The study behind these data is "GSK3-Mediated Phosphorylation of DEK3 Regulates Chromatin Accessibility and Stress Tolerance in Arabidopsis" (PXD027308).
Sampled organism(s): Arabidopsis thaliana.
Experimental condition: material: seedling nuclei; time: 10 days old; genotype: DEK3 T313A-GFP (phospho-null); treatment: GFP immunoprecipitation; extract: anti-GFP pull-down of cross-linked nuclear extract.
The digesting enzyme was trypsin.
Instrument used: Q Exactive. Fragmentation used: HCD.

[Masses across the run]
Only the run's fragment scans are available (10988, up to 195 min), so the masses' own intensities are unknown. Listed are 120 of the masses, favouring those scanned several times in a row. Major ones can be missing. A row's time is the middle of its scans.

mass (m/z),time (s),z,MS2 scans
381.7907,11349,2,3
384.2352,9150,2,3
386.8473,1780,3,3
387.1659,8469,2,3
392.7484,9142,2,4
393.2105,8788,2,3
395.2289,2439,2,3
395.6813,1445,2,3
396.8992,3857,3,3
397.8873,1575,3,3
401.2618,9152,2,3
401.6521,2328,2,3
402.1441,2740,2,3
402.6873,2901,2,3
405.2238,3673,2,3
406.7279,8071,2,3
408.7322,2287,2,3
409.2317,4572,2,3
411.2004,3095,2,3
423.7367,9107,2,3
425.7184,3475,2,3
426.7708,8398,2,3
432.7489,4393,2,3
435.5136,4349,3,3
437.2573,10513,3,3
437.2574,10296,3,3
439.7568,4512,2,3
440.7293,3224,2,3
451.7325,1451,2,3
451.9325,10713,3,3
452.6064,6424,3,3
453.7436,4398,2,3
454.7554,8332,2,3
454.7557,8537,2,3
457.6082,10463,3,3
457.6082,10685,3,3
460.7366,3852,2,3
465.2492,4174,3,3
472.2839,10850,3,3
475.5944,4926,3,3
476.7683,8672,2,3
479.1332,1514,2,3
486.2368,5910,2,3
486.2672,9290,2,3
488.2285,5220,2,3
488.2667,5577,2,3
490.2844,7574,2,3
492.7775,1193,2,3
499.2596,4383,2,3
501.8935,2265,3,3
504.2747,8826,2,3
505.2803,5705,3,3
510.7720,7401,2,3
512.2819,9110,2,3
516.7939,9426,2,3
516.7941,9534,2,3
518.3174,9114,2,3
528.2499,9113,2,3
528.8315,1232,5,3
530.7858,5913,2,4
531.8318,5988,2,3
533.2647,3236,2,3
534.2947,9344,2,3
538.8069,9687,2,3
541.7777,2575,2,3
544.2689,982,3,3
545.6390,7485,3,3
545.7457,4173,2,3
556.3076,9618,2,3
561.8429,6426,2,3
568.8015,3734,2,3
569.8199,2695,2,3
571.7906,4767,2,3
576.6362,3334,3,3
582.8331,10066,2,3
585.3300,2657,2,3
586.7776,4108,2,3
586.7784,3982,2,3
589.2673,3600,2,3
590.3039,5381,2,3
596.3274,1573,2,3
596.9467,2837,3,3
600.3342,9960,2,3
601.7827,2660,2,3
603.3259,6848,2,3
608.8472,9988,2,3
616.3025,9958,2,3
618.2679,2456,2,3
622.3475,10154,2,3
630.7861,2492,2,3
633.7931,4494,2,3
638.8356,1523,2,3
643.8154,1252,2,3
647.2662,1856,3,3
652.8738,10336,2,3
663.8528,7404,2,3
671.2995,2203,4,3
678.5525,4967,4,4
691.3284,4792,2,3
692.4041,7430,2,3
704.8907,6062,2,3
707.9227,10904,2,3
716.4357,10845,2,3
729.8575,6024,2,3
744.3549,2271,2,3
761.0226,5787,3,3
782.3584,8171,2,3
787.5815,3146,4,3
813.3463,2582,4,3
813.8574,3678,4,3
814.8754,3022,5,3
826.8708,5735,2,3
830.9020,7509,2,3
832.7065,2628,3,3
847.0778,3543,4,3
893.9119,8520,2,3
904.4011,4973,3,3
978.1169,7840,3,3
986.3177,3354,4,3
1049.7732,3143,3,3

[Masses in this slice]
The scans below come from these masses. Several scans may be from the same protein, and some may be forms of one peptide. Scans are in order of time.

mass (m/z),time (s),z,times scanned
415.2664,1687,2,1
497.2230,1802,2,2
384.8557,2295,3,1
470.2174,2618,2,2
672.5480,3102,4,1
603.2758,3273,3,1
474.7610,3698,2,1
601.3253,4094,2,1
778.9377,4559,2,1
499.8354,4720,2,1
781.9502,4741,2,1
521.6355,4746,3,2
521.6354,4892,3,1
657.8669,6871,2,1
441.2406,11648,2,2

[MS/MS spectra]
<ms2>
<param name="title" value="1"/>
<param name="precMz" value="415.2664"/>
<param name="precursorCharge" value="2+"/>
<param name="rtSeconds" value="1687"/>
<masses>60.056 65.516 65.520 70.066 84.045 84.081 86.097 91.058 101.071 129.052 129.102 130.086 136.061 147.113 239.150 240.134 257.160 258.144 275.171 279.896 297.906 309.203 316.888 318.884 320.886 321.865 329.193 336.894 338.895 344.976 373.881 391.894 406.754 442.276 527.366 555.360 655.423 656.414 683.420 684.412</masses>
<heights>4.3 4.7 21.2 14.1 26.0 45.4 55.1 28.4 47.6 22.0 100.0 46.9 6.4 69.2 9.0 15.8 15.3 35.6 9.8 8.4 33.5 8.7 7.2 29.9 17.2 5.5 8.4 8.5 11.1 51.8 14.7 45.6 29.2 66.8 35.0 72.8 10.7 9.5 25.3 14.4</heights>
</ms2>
Top candidate: RTALLQK (90%)
Fragment assignments: 147.11 [y1], 275.17 [y2], 329.19 [b3], 442.28 [b4], 555.36 [b5], 683.42 [b6], 129.10 [y1-18], 130.09 [y1-17], 257.16 [y2-18], 258.14 [y2-17], 527.37 [a5], 655.42 [a6], 406.75 [precursor-17^2], 84.05 [imm Q-17], 84.08 [imm K-17], 86.10 [imm L/I], 101.07 [imm Q]

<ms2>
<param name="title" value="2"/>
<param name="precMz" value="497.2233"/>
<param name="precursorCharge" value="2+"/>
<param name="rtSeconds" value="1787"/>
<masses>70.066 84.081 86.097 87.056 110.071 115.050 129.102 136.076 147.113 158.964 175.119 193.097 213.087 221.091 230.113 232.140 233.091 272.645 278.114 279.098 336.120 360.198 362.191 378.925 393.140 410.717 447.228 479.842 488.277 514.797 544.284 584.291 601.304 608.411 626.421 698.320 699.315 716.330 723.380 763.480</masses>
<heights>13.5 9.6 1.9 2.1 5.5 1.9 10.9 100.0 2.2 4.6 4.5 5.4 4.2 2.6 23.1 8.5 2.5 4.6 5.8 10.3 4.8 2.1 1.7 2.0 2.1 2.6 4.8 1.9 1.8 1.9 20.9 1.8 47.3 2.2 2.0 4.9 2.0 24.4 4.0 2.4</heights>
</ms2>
Top candidate: GGYDGPSQGR (99%)
Fragment assignments: 175.12 [y1], 232.14 [y2], 360.20 [y3], 447.23 [y4], 544.28 [y5], 272.65 [y5^2], 601.30 [y6], 716.33 [y7], 115.05 [b2], 278.11 [b3], 393.14 [b4], 698.32 [y7-18], 87.06 [a2], 193.10 [int GY-28], 221.09 [int GY], 279.10 [int YD], 336.12 [int GYD], 70.07 [imm P], 136.08 [imm Y]

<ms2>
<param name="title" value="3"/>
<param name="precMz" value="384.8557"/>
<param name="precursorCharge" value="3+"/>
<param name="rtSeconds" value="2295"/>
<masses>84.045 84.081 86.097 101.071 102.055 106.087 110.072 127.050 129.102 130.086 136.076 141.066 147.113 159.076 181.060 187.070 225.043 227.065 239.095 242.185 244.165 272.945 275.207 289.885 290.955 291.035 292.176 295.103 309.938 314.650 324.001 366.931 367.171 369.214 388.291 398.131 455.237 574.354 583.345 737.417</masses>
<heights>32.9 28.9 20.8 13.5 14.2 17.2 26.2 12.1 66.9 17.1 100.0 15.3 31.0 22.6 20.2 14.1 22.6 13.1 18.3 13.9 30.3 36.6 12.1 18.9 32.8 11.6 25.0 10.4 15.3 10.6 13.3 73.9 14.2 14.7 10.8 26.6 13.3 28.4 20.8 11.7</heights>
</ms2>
Top candidate: QDGDYGELKK (99%)
Fragment assignments: 147.11 [y1], 275.21 [y2], 388.29 [y3], 574.35 [y5], 737.42 [y6], 369.21 [y6^2], 455.24 [y8^2], 129.10 [y1-18], 130.09 [y1-17], 227.07 [b2-17], 398.13 [b4-18], 101.07 [a1], 84.05 [imm E-18], 84.08 [imm K-17], 86.10 [imm L/I], 102.06 [imm E], 136.08 [imm Y]

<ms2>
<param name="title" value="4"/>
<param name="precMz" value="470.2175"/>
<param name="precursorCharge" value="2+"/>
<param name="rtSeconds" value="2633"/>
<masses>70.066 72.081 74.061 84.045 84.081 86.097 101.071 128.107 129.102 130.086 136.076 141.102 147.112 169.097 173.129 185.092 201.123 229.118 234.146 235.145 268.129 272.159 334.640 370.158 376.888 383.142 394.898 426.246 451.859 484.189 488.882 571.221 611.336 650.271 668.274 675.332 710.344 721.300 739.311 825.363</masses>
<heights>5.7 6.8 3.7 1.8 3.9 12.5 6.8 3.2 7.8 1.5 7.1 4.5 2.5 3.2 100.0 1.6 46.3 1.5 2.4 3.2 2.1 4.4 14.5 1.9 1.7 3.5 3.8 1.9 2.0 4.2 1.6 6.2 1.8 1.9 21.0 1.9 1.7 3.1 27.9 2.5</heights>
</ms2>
Top candidate: TVAPSTC[+45.9877]SK (90%)
Fragment assignments: 147.11 [y1], 234.15 [y2], 383.14 [y3], 484.19 [y4], 571.22 [y5], 668.27 [y6], 334.64 [y6^2], 739.31 [y7], 370.16 [y7^2], 201.12 [b2], 272.16 [b3], 129.10 [y1-18], 130.09 [y1-17], 721.30 [y7-18], 74.06 [a1], 173.13 [a2], 141.10 [int AP-28], 169.10 [int AP], 185.09 [int PS], 70.07 [imm P], 72.08 [imm V], 84.08 [imm K-17]

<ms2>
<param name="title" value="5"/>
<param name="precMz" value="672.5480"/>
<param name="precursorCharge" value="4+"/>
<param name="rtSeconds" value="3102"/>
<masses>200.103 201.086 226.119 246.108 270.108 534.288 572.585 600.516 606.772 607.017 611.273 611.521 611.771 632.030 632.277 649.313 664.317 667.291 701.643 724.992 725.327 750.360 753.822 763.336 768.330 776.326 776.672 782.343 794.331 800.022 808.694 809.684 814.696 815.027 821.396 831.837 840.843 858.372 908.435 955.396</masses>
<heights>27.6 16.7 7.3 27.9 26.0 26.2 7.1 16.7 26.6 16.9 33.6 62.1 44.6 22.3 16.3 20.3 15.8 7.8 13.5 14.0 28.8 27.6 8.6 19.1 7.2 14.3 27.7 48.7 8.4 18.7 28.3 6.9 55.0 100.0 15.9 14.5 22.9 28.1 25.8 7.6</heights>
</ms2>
Top candidate: SGTPGDASGNKPQTDATGVSATDTASQK with a calcium ion in place of two protons (+37.947 Da) (unlocalised) (40%) or none of these (60%)
Fragment assignments: 534.29 [y5], 649.31 [y6], 750.36 [y7], 821.40 [y8], 908.44 [y9], 858.37 [y17^2], 724.99 [y22^3], 763.34 [y23^3], 782.34 [y24^3], 814.70 [y25^3], 611.27 [y25^4], 246.11 [b3], 840.84 [b18^2], 831.84 [b18-18^2], 270.11 [int PGD], 611.52 [y25^4 iso1], 611.77 [y25^4 iso2], 725.33 [y22^3 iso1], 815.03 [y25^3 iso1]

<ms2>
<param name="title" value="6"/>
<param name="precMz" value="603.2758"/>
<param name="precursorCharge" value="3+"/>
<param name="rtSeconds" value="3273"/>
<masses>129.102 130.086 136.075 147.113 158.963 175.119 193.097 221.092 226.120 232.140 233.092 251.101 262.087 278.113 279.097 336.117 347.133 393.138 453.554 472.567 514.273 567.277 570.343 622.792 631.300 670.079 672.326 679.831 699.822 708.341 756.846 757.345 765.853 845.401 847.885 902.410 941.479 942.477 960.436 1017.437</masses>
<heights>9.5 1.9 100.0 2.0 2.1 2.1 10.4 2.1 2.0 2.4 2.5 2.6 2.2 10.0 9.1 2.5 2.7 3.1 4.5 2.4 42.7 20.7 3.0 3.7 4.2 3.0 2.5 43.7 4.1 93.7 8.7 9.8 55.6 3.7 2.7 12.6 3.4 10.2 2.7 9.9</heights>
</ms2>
Top candidate: GGYDGPQGR(+14.02)GGYDGPQGR (60%) or GGYDGPQGRGGYD(+14.02)GPQGR (25%) or none of these (15%)
Positional isomers that this scan does not fully resolve.
Fragment assignments, taking the likeliest candidate: 175.12 [y1], 232.14 [y2], 514.27 [y5], 567.28 [y11^2], 631.30 [y12^2], 679.83 [y13^2], 708.34 [y14^2], 765.85 [y15^2], 278.11 [b3], 393.14 [b4], 902.41 [b9], 622.79 [y12-17^2], 699.82 [y14-17^2], 756.85 [y15-18^2], 757.35 [y15-17^2], 193.10 [int GY-28], 221.09 [int GY], 226.12 [int PQ], 251.10 [int YD-28], 279.10 [int YD], 336.12 [int GYD], 136.08 [imm Y]

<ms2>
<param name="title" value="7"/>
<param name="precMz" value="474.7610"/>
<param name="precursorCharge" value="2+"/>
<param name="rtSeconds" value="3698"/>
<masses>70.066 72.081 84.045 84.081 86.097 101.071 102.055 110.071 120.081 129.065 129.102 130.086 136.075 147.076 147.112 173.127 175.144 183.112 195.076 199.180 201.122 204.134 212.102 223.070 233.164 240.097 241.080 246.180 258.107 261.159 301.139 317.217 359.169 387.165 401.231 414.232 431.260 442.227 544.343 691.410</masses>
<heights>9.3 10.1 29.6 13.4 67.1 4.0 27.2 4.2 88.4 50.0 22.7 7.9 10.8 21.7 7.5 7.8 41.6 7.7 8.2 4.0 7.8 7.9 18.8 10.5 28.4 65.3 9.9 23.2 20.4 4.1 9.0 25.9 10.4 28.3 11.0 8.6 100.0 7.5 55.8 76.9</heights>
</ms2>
Top candidate: QELFGINK (55%) or QEFLGINK (20%) or none of these (25%)
Two adjacent residues could be the other way round.
Fragment assignments, taking the likeliest candidate: 147.11 [y1], 431.26 [y4], 691.41 [y6], 258.11 [b2], 129.10 [y1-18], 130.09 [y1-17], 414.23 [y4-17], 240.10 [b2-18], 241.08 [b2-17], 101.07 [a1], 233.16 [int LF-28], 261.16 [int LF], 84.05 [imm E-18], 84.08 [imm K-17], 86.10 [imm L/I], 102.06 [imm E], 120.08 [imm F]

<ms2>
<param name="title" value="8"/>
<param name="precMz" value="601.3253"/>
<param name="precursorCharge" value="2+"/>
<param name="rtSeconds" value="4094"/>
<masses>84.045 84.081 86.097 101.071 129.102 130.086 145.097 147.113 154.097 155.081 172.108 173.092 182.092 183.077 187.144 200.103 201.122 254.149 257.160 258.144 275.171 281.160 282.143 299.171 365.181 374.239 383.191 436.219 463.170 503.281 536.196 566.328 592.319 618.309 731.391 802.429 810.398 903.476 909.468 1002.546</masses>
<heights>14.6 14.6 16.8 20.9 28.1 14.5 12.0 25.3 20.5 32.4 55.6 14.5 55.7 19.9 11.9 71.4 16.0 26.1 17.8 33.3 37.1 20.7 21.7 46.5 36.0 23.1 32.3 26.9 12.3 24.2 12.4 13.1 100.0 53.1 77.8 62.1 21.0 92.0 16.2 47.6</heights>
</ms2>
Top candidate: QAVTAIDEVQK (99%)
Fragment assignments: 147.11 [y1], 275.17 [y2], 374.24 [y3], 503.28 [y4], 618.31 [y5], 731.39 [y6], 802.43 [y7], 903.48 [y8], 1002.55 [y9], 200.10 [b2], 299.17 [b3], 129.10 [y1-18], 130.09 [y1-17], 257.16 [y2-18], 258.14 [y2-17], 182.09 [b2-18], 183.08 [b2-17], 281.16 [b3-18], 282.14 [b3-17], 383.19 [b4-17], 566.33 [b6-18], 810.40 [b8-18], 909.47 [b9-18], 101.07 [a1], 172.11 [a2], 592.32 [precursor-18^2], 145.10 [int TA-28], 155.08 [int TA-18], 173.09 [int TA], 201.12 [int VT], 84.05 [imm E-18], 84.08 [imm K-17], 86.10 [imm L/I]

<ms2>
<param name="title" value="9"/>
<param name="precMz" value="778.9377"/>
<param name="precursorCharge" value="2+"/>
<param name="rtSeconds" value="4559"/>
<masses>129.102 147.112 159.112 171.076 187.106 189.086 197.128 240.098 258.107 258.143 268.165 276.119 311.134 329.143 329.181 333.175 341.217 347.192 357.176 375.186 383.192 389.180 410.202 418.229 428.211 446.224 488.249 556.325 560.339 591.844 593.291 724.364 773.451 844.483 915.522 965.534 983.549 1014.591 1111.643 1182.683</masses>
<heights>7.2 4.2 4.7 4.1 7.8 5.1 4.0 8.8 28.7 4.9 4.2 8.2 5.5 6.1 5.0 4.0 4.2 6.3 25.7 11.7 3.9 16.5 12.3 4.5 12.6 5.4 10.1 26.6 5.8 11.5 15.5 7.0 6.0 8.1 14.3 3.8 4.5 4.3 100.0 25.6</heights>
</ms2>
Top candidate: STSVAPVAANVGDLKK (99%)
Fragment assignments: 147.11 [y1], 560.34 [y5], 773.45 [y7], 844.48 [y8], 915.52 [y9], 1014.59 [y10], 1111.64 [y11], 556.33 [y11^2], 1182.68 [y12], 591.84 [y12^2], 189.09 [b2], 276.12 [b3], 375.19 [b4], 446.22 [b5], 129.10 [y1-18], 171.08 [b2-18], 258.11 [b3-18], 357.18 [b4-18], 428.21 [b5-18], 347.19 [a4], 418.23 [a5], 159.11 [int SV-28], 187.11 [int SV], 197.13 [int PV], 258.14 [int SVA], 268.17 [int VAP]

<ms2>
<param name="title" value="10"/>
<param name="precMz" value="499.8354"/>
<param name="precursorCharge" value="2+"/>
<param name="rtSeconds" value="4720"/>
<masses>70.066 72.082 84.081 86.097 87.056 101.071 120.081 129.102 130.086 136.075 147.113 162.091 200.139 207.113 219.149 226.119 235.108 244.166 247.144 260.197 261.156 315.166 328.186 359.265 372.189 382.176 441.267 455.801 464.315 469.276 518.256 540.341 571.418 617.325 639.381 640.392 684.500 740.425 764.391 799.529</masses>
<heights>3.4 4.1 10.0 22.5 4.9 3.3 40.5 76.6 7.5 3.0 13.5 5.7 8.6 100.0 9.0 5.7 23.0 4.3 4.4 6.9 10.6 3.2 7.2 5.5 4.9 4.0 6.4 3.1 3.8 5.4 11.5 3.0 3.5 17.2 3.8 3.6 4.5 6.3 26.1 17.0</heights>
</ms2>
Top candidate: AKDIVIVLK (99%)
Fragment assignments: 147.11 [y1], 260.20 [y2], 359.27 [y3], 571.42 [y5], 684.50 [y6], 799.53 [y7], 464.32 [y8^2], 200.14 [b2], 315.17 [b3], 129.10 [y1-18], 130.09 [y1-17], 455.80 [y8-17^2], 328.19 [int DIV], 72.08 [imm V], 84.08 [imm K-17], 86.10 [imm L/I]

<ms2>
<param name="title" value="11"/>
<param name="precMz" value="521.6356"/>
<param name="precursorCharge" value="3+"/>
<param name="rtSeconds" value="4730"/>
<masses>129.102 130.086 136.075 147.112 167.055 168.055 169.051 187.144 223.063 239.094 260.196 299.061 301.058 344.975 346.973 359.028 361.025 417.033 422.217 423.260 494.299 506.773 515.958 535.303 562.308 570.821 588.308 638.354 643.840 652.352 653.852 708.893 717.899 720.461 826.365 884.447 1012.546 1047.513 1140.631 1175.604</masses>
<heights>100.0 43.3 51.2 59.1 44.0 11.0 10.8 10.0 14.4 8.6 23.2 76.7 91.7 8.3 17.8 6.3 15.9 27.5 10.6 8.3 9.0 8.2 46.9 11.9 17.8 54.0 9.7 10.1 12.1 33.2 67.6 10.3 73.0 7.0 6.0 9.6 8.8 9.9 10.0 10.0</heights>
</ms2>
Top candidate: KKGEREDLIAYLK (99%)
Fragment assignments: 147.11 [y1], 260.20 [y2], 423.26 [y3], 494.30 [y4], 720.46 [y6], 653.85 [y11^2], 717.90 [y12^2], 129.10 [b2^2], 422.22 [b7^2], 535.30 [b9^2], 1140.63 [b10], 570.82 [b10^2], 652.35 [b11^2], 708.89 [b12^2], 130.09 [y1-17], 562.31 [b10-17^2], 643.84 [b11-17^2], 515.96 [precursor-17^3], 136.08 [imm Y]

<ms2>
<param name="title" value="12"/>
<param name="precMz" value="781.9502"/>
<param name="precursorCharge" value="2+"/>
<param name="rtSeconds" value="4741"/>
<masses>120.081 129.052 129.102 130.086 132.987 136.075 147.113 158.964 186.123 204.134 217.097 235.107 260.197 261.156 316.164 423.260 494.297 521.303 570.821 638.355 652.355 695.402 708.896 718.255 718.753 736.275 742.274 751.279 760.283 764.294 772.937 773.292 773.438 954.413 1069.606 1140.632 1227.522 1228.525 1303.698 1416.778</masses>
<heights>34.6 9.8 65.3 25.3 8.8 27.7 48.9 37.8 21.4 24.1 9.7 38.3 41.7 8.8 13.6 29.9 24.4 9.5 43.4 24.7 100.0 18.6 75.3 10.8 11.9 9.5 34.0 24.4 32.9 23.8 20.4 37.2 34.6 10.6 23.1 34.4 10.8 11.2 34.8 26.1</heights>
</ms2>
The same neutral mass as scan 11, in a different charge state and at about the same time. Recurring here: scan 11's b10, b10^2, b11^2, b12^2, y1, y2, y3 and y4.
Top candidate: KKGEREDLIAYLK (90%)
Fragment assignments: 147.11 [y1], 260.20 [y2], 423.26 [y3], 494.30 [y4], 1069.61 [b9], 1140.63 [b10], 570.82 [b10^2], 1303.70 [b11], 652.36 [b11^2], 1416.78 [b12], 708.90 [b12^2], 129.10 [y1-18], 130.09 [y1-17], 772.94 [precursor-18^2], 773.44 [precursor-17^2], 186.12 [int KG], 235.11 [int AY], 136.08 [imm Y]

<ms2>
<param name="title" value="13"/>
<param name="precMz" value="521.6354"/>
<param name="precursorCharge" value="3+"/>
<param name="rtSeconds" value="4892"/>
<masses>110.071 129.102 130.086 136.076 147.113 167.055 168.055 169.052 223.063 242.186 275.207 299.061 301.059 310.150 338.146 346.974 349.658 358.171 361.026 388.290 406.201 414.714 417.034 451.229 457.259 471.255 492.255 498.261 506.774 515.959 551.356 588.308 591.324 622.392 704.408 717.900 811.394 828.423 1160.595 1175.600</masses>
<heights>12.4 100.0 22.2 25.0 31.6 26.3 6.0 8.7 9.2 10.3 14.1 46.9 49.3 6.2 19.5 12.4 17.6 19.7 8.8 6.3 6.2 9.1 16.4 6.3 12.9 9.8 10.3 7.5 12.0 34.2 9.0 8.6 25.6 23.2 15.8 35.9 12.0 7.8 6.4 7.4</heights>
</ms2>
Top candidate: KGEREDLIAYLKK (99%)
Fragment assignments: 147.11 [y1], 275.21 [y2], 388.29 [y3], 551.36 [y4], 622.39 [y5], 717.90 [y12^2], 358.17 [b6^2], 828.42 [b7], 414.71 [b7^2], 471.26 [b8^2], 506.77 [b9^2], 1175.60 [b10], 588.31 [b10^2], 129.10 [y1-18], 130.09 [y1-17], 349.66 [b6-17^2], 811.39 [b7-17], 406.20 [b7-17^2], 498.26 [b9-17^2], 515.96 [precursor-17^3], 242.19 [int LK], 136.08 [imm Y]

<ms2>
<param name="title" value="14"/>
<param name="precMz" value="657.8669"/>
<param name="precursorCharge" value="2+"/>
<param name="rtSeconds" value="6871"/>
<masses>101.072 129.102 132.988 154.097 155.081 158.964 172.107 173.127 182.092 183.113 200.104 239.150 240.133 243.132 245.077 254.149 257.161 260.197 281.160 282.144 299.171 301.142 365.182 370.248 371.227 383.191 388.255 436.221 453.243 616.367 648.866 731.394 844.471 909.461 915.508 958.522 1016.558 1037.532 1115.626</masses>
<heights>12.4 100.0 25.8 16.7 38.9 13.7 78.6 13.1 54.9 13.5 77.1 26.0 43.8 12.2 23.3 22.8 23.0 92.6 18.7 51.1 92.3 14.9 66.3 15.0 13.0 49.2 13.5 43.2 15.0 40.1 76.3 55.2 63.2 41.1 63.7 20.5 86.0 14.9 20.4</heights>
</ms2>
Relative to scan 8, this peptide measures about 113.08 Da heavier. Recurring here: scan 8's b2 and b3. Moved by the same mass: scan 8's y1 to 260.20 (y2 here), y2 to 388.26 (y3 here), y4 to 616.37 (y5 here), y5 to 731.39 (y6 here), y6 to 844.47 (y7 here).
Top candidate: QAVTAIDEVQKL (99%)
Fragment assignments: 260.20 [y2], 388.26 [y3], 616.37 [y5], 731.39 [y6], 844.47 [y7], 915.51 [y8], 1016.56 [y9], 1115.63 [y10], 200.10 [b2], 299.17 [b3], 371.23 [y3-17], 182.09 [b2-18], 281.16 [b3-18], 282.14 [b3-17], 383.19 [b4-17], 453.24 [b5-18], 909.46 [b9-18], 1037.53 [b10-18], 101.07 [a1], 172.11 [a2], 648.87 [precursor-18^2], 245.08 [int DE], 257.16 [int QK]

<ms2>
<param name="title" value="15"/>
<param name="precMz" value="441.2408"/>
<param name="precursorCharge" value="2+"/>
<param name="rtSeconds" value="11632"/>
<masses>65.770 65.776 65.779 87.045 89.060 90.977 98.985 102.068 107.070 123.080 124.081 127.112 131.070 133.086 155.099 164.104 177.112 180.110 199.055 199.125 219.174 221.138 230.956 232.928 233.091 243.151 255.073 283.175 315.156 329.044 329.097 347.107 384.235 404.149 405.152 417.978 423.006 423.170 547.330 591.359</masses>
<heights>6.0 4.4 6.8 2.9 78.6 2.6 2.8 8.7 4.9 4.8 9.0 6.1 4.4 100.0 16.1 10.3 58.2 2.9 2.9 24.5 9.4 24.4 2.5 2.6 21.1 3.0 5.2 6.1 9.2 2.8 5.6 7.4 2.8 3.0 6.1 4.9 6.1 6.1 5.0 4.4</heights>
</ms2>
Top candidate: none found

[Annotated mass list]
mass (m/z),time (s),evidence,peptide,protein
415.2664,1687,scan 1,RTALLQK,At1g48610
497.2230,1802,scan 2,GGYDGPSQGR,DNA/RNA-binding protein Alba-like domain-containing protein (A0A654EPD5)
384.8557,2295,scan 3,QDGDYGELKK,T1N15.25 (Q9LP61)
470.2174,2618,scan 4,TVAPSTC[+45.9877]SK,-
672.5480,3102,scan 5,"SGTPGDASGNKPQTDATGVSATDTASQK and a calcium ion in place of two protons (+37.947 Da), position not fixed by the fragments (only a guess)","At1g48610, if the peptide is right"
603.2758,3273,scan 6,GGYDGPQGR(+14.02)GGYDGPQGR (site uncertain),DNA/RNA-binding protein Alba-like domain-containing protein (A0A654EPD5)
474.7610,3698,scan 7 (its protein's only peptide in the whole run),QELFGINK (uncertain),"ACA2 (or a close relative), if the peptide is right (rests on one peptide)"
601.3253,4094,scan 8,QAVTAIDEVQK,At1g48610
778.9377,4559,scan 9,STSVAPVAANVGDLKK,At1g48610
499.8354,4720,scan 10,AKDIVIVLK,T1N15.25 (Q9LP61)
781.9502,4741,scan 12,KKGEREDLIAYLK,"CYCS of Bos taurus, a contaminant"
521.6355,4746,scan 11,KKGEREDLIAYLK,"CYCS of Bos taurus, a contaminant"
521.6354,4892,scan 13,KGEREDLIAYLKK,"CYCS of Bos taurus, a contaminant"
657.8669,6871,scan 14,QAVTAIDEVQKL,At1g48610
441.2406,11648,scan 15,no label,-

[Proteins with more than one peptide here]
- Scans 1, 8, 9 and 14: 4 peptides of Putative DNA-binding protein At1g48610 (At1g48610, Q94AD1). These scans cover residues 164-186 and 197-208 of its 212 residues. Scan 5 may belong here too.
- Scans 2 and 6: 2 peptides of DNA/RNA-binding protein Alba-like domain-containing protein (AN1_LOCUS6637, A0A654EPD5). These scans cover residues 248-265 and 276-285 of its 350 residues.
- Scans 3 and 10: 2 peptides of T1N15.25 (Q9LP61). These scans cover residues 504-513 and 522-530 of its 594 residues.
- Scans 11, 12 and 13: 2 peptides of Cytochrome c (CYCS, P62894, Bos taurus), a common contaminant. These scans cover residues 88-101 of its 105 residues.